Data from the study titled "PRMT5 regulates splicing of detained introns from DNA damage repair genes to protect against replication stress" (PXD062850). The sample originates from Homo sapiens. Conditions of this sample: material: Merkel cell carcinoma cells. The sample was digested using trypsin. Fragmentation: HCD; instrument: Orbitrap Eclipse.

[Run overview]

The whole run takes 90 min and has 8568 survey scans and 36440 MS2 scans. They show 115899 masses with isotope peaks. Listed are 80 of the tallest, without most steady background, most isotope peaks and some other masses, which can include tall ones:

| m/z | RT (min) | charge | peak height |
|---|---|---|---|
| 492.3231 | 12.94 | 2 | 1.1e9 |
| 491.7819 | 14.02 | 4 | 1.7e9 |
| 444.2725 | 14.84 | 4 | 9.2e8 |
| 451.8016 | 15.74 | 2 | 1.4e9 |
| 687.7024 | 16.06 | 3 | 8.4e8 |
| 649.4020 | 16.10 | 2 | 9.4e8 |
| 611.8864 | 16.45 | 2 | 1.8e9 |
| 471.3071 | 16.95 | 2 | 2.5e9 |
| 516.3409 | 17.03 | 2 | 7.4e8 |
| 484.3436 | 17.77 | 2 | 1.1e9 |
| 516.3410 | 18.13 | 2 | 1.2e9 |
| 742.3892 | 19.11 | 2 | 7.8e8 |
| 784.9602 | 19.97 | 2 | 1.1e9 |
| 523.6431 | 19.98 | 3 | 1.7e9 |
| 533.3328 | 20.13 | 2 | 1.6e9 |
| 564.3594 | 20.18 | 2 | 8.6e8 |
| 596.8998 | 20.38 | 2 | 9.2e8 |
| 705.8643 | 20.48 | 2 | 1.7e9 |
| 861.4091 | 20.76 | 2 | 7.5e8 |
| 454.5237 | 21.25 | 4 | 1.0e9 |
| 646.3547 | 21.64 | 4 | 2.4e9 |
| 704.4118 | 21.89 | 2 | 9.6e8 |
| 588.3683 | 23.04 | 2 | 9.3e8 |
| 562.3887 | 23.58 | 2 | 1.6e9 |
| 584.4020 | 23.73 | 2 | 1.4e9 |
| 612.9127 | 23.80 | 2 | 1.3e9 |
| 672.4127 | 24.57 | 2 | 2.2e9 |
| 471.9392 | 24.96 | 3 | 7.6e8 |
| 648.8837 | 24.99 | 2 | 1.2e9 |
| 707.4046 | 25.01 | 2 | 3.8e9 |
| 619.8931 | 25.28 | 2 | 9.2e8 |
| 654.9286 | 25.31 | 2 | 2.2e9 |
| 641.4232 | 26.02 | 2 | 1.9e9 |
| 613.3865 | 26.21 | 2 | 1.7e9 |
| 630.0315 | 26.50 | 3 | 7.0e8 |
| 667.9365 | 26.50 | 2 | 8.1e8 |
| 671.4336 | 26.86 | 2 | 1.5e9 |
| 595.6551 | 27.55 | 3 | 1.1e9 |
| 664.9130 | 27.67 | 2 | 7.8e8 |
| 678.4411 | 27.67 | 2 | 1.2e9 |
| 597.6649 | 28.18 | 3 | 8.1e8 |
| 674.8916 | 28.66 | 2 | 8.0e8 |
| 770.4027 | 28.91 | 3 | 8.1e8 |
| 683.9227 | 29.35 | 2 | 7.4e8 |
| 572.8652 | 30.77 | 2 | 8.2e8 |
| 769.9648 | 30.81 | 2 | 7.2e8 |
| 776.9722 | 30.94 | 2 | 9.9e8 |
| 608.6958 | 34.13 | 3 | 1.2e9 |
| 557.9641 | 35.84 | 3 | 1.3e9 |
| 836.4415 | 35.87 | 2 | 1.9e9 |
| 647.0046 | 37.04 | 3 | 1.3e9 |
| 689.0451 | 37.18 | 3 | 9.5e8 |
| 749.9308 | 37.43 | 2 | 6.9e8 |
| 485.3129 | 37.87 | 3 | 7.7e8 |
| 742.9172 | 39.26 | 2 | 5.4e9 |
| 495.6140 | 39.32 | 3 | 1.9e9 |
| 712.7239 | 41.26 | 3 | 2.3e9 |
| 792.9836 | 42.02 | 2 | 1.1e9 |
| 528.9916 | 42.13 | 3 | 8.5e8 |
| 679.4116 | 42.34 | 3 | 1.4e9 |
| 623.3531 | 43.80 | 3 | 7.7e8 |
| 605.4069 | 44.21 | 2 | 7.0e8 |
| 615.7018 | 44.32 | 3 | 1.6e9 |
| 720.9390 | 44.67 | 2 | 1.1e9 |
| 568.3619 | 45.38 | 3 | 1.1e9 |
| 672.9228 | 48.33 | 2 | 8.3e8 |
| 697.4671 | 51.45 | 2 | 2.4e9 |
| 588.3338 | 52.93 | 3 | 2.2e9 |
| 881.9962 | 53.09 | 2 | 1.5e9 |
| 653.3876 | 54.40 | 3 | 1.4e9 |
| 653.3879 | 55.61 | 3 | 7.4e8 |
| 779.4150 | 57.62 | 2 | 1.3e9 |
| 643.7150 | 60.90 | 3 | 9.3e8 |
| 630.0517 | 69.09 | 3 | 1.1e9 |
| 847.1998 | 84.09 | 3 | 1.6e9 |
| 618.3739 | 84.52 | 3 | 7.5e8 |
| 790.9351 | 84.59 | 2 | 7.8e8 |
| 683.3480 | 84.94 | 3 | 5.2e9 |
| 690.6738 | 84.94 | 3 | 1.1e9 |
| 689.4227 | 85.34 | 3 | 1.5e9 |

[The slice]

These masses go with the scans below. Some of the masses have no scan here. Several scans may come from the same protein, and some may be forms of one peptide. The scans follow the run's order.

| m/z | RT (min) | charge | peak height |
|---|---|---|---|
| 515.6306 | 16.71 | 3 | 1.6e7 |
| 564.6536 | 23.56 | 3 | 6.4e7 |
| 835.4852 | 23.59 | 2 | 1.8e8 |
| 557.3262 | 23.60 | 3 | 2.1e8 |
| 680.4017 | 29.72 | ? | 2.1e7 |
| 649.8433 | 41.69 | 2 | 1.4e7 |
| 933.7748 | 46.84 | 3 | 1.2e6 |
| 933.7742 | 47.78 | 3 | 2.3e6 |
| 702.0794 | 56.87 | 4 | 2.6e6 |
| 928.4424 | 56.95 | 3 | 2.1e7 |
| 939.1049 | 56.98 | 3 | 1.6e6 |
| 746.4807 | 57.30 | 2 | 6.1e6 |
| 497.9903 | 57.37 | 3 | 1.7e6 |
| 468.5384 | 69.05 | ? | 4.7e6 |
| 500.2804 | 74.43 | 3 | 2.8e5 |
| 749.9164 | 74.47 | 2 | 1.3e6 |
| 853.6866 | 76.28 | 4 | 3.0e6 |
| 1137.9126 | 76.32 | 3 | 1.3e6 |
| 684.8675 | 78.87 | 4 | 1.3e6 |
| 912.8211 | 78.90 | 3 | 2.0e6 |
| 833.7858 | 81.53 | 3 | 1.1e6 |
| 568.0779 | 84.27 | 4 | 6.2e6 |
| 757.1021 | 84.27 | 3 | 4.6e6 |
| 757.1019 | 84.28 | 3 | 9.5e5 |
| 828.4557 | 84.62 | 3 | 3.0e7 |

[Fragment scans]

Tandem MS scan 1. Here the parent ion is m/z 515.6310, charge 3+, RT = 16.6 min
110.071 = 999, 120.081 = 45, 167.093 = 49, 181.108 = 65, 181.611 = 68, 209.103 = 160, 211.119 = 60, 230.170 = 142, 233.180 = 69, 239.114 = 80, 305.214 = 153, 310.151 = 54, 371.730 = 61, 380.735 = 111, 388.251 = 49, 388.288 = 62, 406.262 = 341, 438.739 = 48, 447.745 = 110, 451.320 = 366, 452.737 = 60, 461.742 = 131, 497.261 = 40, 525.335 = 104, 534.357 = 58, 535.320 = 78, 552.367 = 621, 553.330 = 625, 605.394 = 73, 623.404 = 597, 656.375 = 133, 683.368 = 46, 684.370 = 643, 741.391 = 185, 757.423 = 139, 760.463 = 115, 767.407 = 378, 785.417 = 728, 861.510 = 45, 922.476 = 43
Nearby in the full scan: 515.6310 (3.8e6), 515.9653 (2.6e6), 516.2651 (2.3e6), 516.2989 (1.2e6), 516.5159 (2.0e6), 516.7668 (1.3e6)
What it could be:
* (tmtpro)-TFMTHATK(tmtpro), probability 99%
From: Cleavage and polyadenylation specificity factor subunit 3 (CPSF3, Q9UKF6)
Peaks accounted for: y1+ at 451.32; y2+ at 552.37; y3+ at 623.40; y4+ at 760.46; y4++ at 380.74; y5+ at 861.51; b1+ at 406.26; b2+ at 553.33; b3+ at 684.37; b4+ at 785.42; b5+ at 922.48; b5++ at 461.74; b6++ at 497.26; y2-H2O+ at 534.36; y3-H2O+ at 605.39; y4-H2O++ at 371.73; b2-H2O+ at 535.32; b4-H2O+ at 767.41; b5-H2O++ at 452.74; a2+ at 525.34; a3+ at 656.38; a4+ at 757.42; internal HA-CO at 181.11; internal HA at 209.10; internal TH-CO at 211.12; internal TH at 239.11; internal THA at 310.15; Imm-H at 110.07; Imm-F at 120.08; intact tag at 305.21

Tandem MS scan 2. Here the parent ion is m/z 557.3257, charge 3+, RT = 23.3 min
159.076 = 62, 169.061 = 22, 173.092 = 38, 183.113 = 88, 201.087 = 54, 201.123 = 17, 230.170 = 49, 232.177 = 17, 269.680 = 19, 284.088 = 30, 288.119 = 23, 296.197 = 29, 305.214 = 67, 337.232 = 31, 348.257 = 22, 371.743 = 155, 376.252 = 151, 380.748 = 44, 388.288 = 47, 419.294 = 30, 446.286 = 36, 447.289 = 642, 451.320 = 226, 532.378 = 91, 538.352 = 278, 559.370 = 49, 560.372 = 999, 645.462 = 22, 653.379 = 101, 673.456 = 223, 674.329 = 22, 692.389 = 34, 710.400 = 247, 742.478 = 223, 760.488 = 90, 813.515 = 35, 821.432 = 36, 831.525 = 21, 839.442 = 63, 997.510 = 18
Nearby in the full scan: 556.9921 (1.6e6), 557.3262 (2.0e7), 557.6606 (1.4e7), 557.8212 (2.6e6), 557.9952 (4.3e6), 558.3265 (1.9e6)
What it could be:
* (tmtpro)-AAIISAEGDSK(tmtpro), probability 99%
From: Prohibitin 1 (PHB1, P35232)
Peaks accounted for: y1+ at 451.32; y2+ at 538.35; y2++ at 269.68; y3+ at 653.38; y4+ at 710.40; y5+ at 839.44; y7+ at 997.51; b1+ at 376.25; b2+ at 447.29; b3+ at 560.37; b4+ at 673.46; b5+ at 760.49; b6+ at 831.53; y4-H2O+ at 692.39; y5-H2O+ at 821.43; b5-H2O+ at 742.48; b6-H2O+ at 813.52; a1+ at 348.26; a2+ at 419.29; a3+ at 532.38; a4+ at 645.46; internal SA at 159.08; internal AE-CO at 173.09; internal IS-H2O at 183.11; internal AE at 201.09; internal IS at 201.12; internal SAE at 288.12; intact tag at 305.21

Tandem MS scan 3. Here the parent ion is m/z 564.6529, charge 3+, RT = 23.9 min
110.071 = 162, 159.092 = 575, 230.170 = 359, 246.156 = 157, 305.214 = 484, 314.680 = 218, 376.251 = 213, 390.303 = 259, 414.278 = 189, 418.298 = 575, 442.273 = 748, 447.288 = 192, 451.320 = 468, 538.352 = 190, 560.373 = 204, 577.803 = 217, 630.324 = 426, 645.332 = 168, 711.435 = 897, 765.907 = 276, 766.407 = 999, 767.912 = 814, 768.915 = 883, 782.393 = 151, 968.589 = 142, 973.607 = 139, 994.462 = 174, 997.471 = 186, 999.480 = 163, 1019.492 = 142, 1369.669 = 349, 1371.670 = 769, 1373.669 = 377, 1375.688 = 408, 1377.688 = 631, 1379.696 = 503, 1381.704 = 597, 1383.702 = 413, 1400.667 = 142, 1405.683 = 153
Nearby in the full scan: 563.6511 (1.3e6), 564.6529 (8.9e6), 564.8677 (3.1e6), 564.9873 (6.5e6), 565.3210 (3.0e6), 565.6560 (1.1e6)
What it could be:
* (tmtpro)-AAIISAEGDSK(tmtpro), carrying a sodium ion in place of a proton (+21.982 Da) at an undetermined site, probability 40%
From: Prohibitin 1 (PHB1, P35232), if the peptide is right
Peaks accounted for: y1+ at 451.32; y2+ at 538.35; y7+ at 1019.49; b1+ at 376.25; b2+ at 447.29; b3+ at 560.37; intact tag at 305.21

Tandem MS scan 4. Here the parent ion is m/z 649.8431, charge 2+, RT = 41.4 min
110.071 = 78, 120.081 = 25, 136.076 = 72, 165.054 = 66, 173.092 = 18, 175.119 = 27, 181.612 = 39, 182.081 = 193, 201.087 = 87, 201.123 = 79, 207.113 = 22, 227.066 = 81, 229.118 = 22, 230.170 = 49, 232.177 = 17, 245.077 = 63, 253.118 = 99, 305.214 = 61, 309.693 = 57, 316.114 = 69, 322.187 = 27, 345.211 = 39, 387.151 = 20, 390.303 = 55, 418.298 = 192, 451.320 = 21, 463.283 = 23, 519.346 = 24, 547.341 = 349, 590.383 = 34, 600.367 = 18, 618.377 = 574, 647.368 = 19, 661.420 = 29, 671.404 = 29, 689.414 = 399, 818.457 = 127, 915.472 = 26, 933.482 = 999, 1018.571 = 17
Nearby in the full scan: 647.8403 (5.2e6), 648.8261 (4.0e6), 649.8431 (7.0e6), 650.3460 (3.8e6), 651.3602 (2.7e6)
What it could be:
* (tmtpro)-LEAAEDIAY, probability 99%
From: Prohibitin 1 (PHB1, P35232)
Peaks accounted for: y1+ at 182.08; y2+ at 253.12; b1+ at 418.30; b2+ at 547.34; b3+ at 618.38; b4+ at 689.41; b5+ at 818.46; b6+ at 933.48; b3-H2O+ at 600.37; b4-H2O+ at 671.40; b6-H2O+ at 915.47; a1+ at 390.30; a2+ at 519.35; a3+ at 590.38; a4+ at 661.42; internal EA-CO at 173.09; internal EA at 201.09; internal DI-CO at 201.12; internal ED-H2O at 227.07; internal DI at 229.12; internal ED at 245.08; internal AED at 316.11; internal AAED at 387.15; Imm-Y at 136.08; intact tag at 305.21

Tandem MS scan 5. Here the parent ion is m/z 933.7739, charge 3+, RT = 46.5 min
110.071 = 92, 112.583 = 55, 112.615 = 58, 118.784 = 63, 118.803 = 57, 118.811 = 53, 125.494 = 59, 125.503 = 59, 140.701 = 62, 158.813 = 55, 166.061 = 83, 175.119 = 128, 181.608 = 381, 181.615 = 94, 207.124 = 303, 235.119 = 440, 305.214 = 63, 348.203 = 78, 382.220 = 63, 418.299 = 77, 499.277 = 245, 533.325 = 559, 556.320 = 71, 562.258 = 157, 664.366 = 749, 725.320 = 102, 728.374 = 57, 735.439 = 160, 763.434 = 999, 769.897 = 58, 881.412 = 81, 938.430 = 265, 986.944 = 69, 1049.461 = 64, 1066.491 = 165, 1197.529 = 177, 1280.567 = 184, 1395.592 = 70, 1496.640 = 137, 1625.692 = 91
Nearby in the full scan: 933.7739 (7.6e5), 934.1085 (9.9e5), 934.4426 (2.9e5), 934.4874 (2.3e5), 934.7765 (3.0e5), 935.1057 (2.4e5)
What it could be:
* (tmtpro)-LDMVPHLETDM(ox)MQGGVYGSGGER, probability 95%
From: A-kinase anchor protein 8-like (AKAP8L, Q9ULX6)
Peaks accounted for: y1+ at 175.12; y6+ at 562.26; y7+ at 725.32; y9+ at 881.41; y10+ at 938.43; y11+ at 1066.49; y12+ at 1197.53; b1+ at 418.30; b2+ at 533.33; b3+ at 664.37; b4+ at 763.43; b6++ at 499.28; b10++ at 728.37; y11-NH3+ at 1049.46; y13-CH4SO+ at 1280.57; y14-CH4SO+ at 1395.59; y15-CH4SO+ at 1496.64; y16-CH4SO+ at 1625.69; a4+ at 735.44; internal PH-CO at 207.12; internal PH at 235.12; internal PHL at 348.20; Imm-H at 110.07; intact tag at 305.21

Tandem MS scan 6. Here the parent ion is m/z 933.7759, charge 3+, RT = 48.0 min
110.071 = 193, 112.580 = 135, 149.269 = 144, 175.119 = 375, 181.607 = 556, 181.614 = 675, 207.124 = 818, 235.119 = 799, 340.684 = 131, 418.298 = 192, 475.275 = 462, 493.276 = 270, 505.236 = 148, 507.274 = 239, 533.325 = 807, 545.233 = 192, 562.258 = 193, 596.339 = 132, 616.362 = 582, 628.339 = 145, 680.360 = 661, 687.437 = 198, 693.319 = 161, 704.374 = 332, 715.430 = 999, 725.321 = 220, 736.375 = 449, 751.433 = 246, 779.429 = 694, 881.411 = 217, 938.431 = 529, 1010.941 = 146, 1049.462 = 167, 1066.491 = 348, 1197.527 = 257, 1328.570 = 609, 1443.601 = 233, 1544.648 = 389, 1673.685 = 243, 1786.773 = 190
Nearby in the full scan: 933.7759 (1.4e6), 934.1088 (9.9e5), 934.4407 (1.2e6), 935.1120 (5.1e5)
Same precursor as scan 5, but 2 min later. A modification may sit on another residue here, which would move the fragments between the two sites. Shared peaks include scan 5's b2+, y1+, y6+, y7+, y9+, y10+, y11+ and y12+.
What it could be:
* (tmtpro)-LDM(ox)VPHLETDMMQGGVYGSGGER, probability 99%
From: A-kinase anchor protein 8-like (AKAP8L, Q9ULX6)
Peaks accounted for: y1+ at 175.12; y5+ at 505.24; y6+ at 562.26; y7+ at 725.32; y9+ at 881.41; y10+ at 938.43; y11+ at 1066.49; y12+ at 1197.53; y13+ at 1328.57; y14+ at 1443.60; y15+ at 1544.65; y16+ at 1673.69; y17+ at 1786.77; y19++ at 1010.94; b1+ at 418.30; b2+ at 533.33; b3+ at 680.36; b4+ at 779.43; b6++ at 507.27; b8++ at 628.34; b10++ at 736.38; y6-NH3+ at 545.23; y11-NH3+ at 1049.46; b3-CH4SO+ at 616.36; b4-CH4SO+ at 715.43; a4+ at 751.43; internal PH-CO at 207.12; internal PH at 235.12; internal PHLETD at 693.32; Imm-H at 110.07

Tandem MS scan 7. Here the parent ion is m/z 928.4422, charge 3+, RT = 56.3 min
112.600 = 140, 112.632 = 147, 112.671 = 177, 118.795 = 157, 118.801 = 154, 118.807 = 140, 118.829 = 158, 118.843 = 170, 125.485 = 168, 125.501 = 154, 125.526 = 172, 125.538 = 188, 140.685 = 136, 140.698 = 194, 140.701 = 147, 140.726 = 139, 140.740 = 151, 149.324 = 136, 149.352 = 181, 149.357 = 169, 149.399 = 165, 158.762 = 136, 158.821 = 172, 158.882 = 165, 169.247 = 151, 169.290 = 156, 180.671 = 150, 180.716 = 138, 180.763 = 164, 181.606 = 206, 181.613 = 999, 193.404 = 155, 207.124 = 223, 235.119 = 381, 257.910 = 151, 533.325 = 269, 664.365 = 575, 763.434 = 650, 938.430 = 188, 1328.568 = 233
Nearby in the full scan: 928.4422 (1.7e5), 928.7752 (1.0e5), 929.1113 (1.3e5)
Against scan 5, the neutral mass is about 16.00 Da lighter. Recurring here: that scan's b2+, b3+, b4+ and y10+.
What it could be:
* (tmtpro)-LDMVPHLETDMMQGGVYGSGGER, probability 60%
From: A-kinase anchor protein 8-like (AKAP8L, Q9ULX6), if the peptide is right
Peaks accounted for: y10+ at 938.43; y13+ at 1328.57; b2+ at 533.33; b3+ at 664.37; b4+ at 763.43

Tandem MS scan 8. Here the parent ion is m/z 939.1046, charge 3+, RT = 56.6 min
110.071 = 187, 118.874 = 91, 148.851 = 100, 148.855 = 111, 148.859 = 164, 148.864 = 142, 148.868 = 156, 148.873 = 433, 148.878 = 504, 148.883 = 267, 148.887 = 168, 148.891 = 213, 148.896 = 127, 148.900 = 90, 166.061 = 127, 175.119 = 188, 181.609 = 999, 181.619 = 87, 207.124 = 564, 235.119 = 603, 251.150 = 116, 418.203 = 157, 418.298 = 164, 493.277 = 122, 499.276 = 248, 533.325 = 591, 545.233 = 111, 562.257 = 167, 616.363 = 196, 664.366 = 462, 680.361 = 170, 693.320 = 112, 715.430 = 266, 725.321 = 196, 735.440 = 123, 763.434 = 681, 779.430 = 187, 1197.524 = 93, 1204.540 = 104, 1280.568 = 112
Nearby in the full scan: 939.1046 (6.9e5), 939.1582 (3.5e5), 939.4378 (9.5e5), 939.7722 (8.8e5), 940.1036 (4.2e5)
Compared with scan 6, the neutral mass is about 15.99 Da heavier. Shared peaks include scan 6's b1+, b2+, y1+, y6+ and y7+.
What it could be:
* (tmtpro)-LDMVPHLETDM(ox)M(ox)QGGVYGSGGER, probability 90%
From: A-kinase anchor protein 8-like (AKAP8L, Q9ULX6)
Peaks accounted for: y1+ at 175.12; y4+ at 418.20; y6+ at 562.26; y7+ at 725.32; b1+ at 418.30; b2+ at 533.33; b3+ at 664.37; b4+ at 763.43; b6++ at 499.28; y6-NH3+ at 545.23; a4+ at 735.44; internal PHLETD at 693.32; Imm-H at 110.07

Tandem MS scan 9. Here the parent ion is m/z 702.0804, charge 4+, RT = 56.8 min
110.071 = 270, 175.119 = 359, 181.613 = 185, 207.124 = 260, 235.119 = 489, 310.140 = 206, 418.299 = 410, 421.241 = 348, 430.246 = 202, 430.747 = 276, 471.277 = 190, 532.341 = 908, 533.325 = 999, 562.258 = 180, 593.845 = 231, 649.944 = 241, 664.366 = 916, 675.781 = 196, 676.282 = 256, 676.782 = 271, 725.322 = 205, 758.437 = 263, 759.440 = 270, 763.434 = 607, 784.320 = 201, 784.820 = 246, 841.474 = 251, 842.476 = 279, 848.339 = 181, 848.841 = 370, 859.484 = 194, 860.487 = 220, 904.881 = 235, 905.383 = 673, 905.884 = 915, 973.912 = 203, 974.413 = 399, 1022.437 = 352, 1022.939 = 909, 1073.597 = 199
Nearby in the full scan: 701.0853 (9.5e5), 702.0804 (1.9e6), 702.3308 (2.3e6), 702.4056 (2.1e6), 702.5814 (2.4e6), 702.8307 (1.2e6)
What it could be:
* (tmtpro)-LDMVPHLETDMMQGGVYGSGGER with a sodium ion in place of a proton (+21.982 Da) (unlocalised), probability 40%
From: A-kinase anchor protein 8-like (AKAP8L, Q9ULX6), if the peptide is right
Peaks accounted for: y1+ at 175.12; y6+ at 562.26; y7+ at 725.32; y16++ at 848.34; y17++ at 904.88; b1+ at 418.30; b2+ at 533.33; b3+ at 664.37; b4+ at 763.43; b5+ at 860.49; b5-H2O+ at 842.48; Imm-H at 110.07

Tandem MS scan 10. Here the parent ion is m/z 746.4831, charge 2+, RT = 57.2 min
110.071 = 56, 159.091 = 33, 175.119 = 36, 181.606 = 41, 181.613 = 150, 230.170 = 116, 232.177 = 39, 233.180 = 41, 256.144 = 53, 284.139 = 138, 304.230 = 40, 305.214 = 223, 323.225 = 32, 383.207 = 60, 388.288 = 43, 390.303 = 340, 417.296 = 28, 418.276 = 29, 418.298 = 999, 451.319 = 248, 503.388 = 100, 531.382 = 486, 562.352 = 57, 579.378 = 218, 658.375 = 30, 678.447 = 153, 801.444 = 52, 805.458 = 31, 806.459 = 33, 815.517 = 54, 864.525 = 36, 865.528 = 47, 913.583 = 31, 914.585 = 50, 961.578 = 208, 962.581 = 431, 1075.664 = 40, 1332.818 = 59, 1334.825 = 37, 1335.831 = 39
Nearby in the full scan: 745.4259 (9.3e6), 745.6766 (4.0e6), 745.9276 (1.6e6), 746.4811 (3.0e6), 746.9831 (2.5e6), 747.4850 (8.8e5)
What it could be:
* (tmtpro)-LIPWVQK(tmtpro), probability 99%
From: Prohibitin 1 (PHB1, P35232) (or a close relative)
Peaks accounted for: y1+ at 451.32; y2+ at 579.38; y3+ at 678.45; y4+ at 864.53; y5+ at 961.58; b1+ at 418.30; b2+ at 531.38; b5+ at 913.58; y2-NH3+ at 562.35; a1+ at 390.30; a2+ at 503.39; internal PW-CO at 256.14; internal PW at 284.14; internal PWV at 383.21; Imm-W at 159.09; intact tag at 305.21

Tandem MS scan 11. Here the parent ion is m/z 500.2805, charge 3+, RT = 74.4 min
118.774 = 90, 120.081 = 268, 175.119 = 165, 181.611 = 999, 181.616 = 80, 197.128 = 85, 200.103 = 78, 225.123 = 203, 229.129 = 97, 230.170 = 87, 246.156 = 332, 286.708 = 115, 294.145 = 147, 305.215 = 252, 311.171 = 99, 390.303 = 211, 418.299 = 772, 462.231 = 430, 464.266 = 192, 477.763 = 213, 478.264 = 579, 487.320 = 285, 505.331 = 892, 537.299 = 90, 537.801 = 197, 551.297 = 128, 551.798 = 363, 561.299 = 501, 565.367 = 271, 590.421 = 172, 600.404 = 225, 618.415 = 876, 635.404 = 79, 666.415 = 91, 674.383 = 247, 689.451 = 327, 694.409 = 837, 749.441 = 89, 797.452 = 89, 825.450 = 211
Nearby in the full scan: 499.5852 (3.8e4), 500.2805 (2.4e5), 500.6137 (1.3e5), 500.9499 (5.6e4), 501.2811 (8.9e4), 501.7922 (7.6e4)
What it could be:
* (tmtpro)-LFEMLVSEAR, probability 99%
From: FHF complex subunit HOOK-interacting protein 1B (FHIP1B, Q8N612)
Peaks accounted for: y1+ at 175.12; y2+ at 246.16; y4+ at 462.23; y5+ at 561.30; y6+ at 674.38; b1+ at 418.30; b2+ at 565.37; b3+ at 694.41; b4+ at 825.45; y2-NH3+ at 229.13; a1+ at 390.30; a3+ at 666.42; a4+ at 797.45; Imm-F at 120.08; intact tag at 305.22

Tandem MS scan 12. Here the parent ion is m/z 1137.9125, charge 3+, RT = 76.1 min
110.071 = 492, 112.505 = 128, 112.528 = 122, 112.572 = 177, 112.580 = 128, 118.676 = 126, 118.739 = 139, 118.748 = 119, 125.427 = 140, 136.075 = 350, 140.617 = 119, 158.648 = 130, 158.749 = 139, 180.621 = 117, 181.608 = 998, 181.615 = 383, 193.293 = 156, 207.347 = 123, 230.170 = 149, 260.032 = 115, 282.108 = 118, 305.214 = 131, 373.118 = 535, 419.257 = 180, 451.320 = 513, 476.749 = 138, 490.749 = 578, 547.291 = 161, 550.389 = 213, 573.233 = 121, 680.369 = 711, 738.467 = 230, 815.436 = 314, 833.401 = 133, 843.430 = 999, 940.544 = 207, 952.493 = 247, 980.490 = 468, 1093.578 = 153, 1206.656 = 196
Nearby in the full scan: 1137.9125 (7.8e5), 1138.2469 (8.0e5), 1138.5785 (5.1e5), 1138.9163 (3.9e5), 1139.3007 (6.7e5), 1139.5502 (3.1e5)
What it could be:
* (tmtpro)-NFNYHILSPC(cam)DLSNYTDLAMSTVK(tmtpro), probability 90%
From: Cleavage and polyadenylation specificity factor subunit 3 (CPSF3, Q9UKF6)
Peaks accounted for: y1+ at 451.32; y2+ at 550.39; y4+ at 738.47; y6+ at 940.54; b1+ at 419.26; b3+ at 680.37; b4+ at 843.43; b5+ at 980.49; b5++ at 490.75; b6+ at 1093.58; b6++ at 547.29; b7+ at 1206.66; b11++ at 833.40; a4+ at 815.44; a5+ at 952.49; internal PC(cam)D at 373.12; internal PC(cam)DLS at 573.23; Imm-H at 110.07; Imm-Y at 136.08; intact tag at 305.21

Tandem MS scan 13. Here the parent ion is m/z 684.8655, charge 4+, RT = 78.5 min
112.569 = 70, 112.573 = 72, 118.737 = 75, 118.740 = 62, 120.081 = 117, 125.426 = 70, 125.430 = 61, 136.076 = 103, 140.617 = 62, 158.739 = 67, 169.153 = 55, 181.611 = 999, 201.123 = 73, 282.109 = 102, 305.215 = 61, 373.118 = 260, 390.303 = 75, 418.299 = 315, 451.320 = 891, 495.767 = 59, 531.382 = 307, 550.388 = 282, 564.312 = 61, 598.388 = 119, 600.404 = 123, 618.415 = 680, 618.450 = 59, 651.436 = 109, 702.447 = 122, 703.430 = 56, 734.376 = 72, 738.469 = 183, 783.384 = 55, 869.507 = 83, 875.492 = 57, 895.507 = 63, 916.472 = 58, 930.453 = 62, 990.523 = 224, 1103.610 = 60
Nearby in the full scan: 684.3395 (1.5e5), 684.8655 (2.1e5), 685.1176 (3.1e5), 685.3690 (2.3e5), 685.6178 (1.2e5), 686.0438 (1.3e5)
Compared with scan 12, the neutral mass is about 675.28 Da lighter. Recurring here: that scan's y1+, y2+ and y4+. Shifted by that mass: that scan's b6+ to 418.30 (b1+ here), b7+ to 531.38 (b2+ here).
What it could be:
* (tmtpro)-ILSPC(cam)DLSNYTDLAMSTVK(tmtpro), probability 99%
From: Cleavage and polyadenylation specificity factor subunit 3 (CPSF3, Q9UKF6)
Peaks accounted for: y1+ at 451.32; y2+ at 550.39; y3+ at 651.44; y4+ at 738.47; y5+ at 869.51; b1+ at 418.30; b2+ at 531.38; b3+ at 618.42; b5+ at 875.49; b6+ at 990.52; b7+ at 1103.61; b3-H2O+ at 600.40; a1+ at 390.30; internal LS at 201.12; internal PC(cam)D at 373.12; Imm-Y at 136.08; intact tag at 305.22

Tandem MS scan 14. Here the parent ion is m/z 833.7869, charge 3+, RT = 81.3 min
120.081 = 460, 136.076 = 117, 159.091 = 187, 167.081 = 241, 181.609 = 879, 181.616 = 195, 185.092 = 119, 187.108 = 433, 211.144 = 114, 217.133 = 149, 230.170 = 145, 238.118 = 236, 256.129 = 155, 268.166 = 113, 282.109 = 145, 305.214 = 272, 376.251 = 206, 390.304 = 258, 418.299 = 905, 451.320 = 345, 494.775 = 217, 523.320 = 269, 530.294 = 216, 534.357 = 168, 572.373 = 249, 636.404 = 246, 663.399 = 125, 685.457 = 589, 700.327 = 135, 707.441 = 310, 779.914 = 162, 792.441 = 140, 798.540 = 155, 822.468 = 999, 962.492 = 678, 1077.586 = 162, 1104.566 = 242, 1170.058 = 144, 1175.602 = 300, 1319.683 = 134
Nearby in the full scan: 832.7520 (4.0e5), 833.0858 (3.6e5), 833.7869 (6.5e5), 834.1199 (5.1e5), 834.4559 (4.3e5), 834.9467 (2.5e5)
What it could be:
* (tmtpro)-LPGLLGNFPGPFEEEM(ox)K(tmtpro), probability 90%
From: Acid ceramidase (ASAH1, Q13510)
Peaks accounted for: y1+ at 451.32; b1+ at 418.30; b3+ at 572.37; b4+ at 685.46; b5+ at 798.54; y2-CH4SO+ at 534.36; y3-CH4SO+ at 663.40; y4-CH4SO+ at 792.44; y9-CH4SO+ at 1319.68; a1+ at 390.30; internal PGL at 268.17; Imm-F at 120.08; intact tag at 305.21

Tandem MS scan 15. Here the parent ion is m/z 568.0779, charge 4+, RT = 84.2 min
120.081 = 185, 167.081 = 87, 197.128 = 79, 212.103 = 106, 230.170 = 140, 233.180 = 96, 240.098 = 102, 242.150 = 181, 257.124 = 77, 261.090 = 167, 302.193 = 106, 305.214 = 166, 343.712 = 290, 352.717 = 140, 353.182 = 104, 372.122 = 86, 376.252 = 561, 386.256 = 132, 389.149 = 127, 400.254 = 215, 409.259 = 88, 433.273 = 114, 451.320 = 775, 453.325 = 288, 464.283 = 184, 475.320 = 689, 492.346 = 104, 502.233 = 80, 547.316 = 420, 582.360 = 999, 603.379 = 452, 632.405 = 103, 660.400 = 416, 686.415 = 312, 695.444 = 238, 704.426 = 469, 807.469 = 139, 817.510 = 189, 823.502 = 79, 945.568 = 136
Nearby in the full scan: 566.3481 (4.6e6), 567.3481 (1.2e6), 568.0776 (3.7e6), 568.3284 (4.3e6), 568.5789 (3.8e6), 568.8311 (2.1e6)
What it could be:
* (tmtpro)-AVQTLQMELQQIMK(tmtpro), probability 99%
From: Glutamine--fructose-6-phosphate aminotransferase [isomerizing] 1 (GFPT1, Q06210)
Peaks accounted for: y1+ at 451.32; y2+ at 582.36; y3+ at 695.44; y4+ at 823.50; b1+ at 376.25; b2+ at 475.32; b3+ at 603.38; b4+ at 704.43; b5+ at 817.51; b6+ at 945.57; b4-H2O+ at 686.42; internal LQ at 242.15; internal QQ at 257.12; internal ME at 261.09; internal QME at 389.15; internal LQME at 502.23; intact tag at 305.21

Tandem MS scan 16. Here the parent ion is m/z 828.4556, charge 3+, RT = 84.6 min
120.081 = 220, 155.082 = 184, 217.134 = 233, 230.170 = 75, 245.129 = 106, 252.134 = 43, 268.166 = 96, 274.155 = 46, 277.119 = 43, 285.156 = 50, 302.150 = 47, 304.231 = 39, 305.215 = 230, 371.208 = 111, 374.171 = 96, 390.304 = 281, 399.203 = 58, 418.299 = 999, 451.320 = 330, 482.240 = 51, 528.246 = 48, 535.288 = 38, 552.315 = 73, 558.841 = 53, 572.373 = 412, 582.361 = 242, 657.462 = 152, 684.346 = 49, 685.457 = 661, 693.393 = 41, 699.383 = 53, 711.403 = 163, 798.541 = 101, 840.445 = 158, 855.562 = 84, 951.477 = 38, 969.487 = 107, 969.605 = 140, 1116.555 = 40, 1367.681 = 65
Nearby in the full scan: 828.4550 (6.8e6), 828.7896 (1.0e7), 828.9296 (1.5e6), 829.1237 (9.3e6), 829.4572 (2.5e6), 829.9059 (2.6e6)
Relative to scan 14, this peptide measures about 15.99 Da lighter. The peaks in common include scan 14's b1+, b3+, b4+, b5+ and y1+.
What it could be:
* (tmtpro)-LPGLLGNFPGPFEEEMK(tmtpro), probability 99%
From: Acid ceramidase (ASAH1, Q13510)
Peaks accounted for: y1+ at 451.32; y2+ at 582.36; y3+ at 711.40; y4+ at 840.45; y5+ at 969.49; y6+ at 1116.56; y9+ at 1367.68; y9++ at 684.35; b1+ at 418.30; b3+ at 572.37; b4+ at 685.46; b5+ at 798.54; b6+ at 855.56; b7+ at 969.61; y3-H2O+ at 693.39; y5-H2O+ at 951.48; a1+ at 390.30; a4+ at 657.46; internal PG at 155.08; internal FP-CO at 217.13; internal FP at 245.13; internal PGP at 252.13; internal PGL at 268.17; internal FE at 277.12; internal LGN at 285.16; internal FPG at 302.15; internal PFE at 374.17; internal FPGP at 399.20; internal PGPFE at 528.25; internal PGLLGN at 552.32; Imm-F at 120.08; intact tag at 305.22

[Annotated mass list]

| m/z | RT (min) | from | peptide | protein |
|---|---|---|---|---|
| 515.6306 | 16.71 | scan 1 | (tmtpro)-TFMTHATK(tmtpro) | CPSF3 |
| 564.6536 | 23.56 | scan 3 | (tmtpro)-AAIISAEGDSK(tmtpro), carrying a sodium ion in place of a proton (+21.982 Da) at an undetermined site (only a guess) | PHB1, if the peptide is right |
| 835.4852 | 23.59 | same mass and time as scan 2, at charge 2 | (tmtpro)-AAIISAEGDSK(tmtpro) | PHB1 |
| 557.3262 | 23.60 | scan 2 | (tmtpro)-AAIISAEGDSK(tmtpro) | PHB1 |
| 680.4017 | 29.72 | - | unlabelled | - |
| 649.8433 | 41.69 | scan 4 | (tmtpro)-LEAAEDIAY | PHB1 |
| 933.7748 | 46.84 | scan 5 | (tmtpro)-LDMVPHLETDM(ox)MQGGVYGSGGER | AKAP8L |
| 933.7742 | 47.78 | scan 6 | (tmtpro)-LDM(ox)VPHLETDMMQGGVYGSGGER | AKAP8L |
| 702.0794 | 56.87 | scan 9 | (tmtpro)-LDMVPHLETDMMQGGVYGSGGER with a sodium ion in place of a proton (+21.982 Da); the site is not settled (only a guess) | AKAP8L, if the peptide is right |
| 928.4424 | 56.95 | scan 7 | (tmtpro)-LDMVPHLETDMMQGGVYGSGGER (uncertain) | AKAP8L, if the peptide is right |
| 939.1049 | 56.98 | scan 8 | (tmtpro)-LDMVPHLETDM(ox)M(ox)QGGVYGSGGER | AKAP8L |
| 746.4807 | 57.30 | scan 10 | (tmtpro)-LIPWVQK(tmtpro) | PHB1 (or a close relative) |
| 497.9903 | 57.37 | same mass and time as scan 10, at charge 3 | (tmtpro)-LIPWVQK(tmtpro) | PHB1 (or a close relative) |
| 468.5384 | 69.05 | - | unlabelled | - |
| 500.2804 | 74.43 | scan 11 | (tmtpro)-LFEMLVSEAR | FHIP1B |
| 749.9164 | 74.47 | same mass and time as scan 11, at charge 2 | (tmtpro)-LFEMLVSEAR | FHIP1B |
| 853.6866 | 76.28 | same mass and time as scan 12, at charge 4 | (tmtpro)-NFNYHILSPC(cam)DLSNYTDLAMSTVK(tmtpro) | CPSF3 |
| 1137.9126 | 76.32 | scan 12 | (tmtpro)-NFNYHILSPC(cam)DLSNYTDLAMSTVK(tmtpro) | CPSF3 |
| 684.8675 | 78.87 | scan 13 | (tmtpro)-ILSPC(cam)DLSNYTDLAMSTVK(tmtpro) | CPSF3 |
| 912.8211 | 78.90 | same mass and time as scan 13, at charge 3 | (tmtpro)-ILSPC(cam)DLSNYTDLAMSTVK(tmtpro) | CPSF3 |
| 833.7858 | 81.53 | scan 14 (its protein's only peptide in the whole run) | (tmtpro)-LPGLLGNFPGPFEEEM(ox)K(tmtpro) | ASAH1 (rests on one peptide) |
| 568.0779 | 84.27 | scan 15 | (tmtpro)-AVQTLQMELQQIMK(tmtpro) | GFPT1 |
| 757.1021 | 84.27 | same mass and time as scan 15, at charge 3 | (tmtpro)-AVQTLQMELQQIMK(tmtpro) | GFPT1 |
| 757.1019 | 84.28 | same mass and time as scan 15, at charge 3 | (tmtpro)-AVQTLQMELQQIMK(tmtpro) | GFPT1 |
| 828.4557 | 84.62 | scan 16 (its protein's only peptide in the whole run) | (tmtpro)-LPGLLGNFPGPFEEEMK(tmtpro) | ASAH1 (rests on one peptide) |

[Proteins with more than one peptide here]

- Scans 1, 12 and 13: 3 peptides of Cleavage and polyadenylation specificity factor subunit 3 (CPSF3, Q9UKF6). These scans cover residues 93-100 and 489-512 of its 684 residues.
- Scans 2, 4 and 10: 3 peptides of Prohibitin 1 (PHB1, P35232). These scans cover residues 57-63, 209-219 and 241-249 of its 272 residues. 1 of the peptides could also come from a close relative. Scan 3 may belong here too.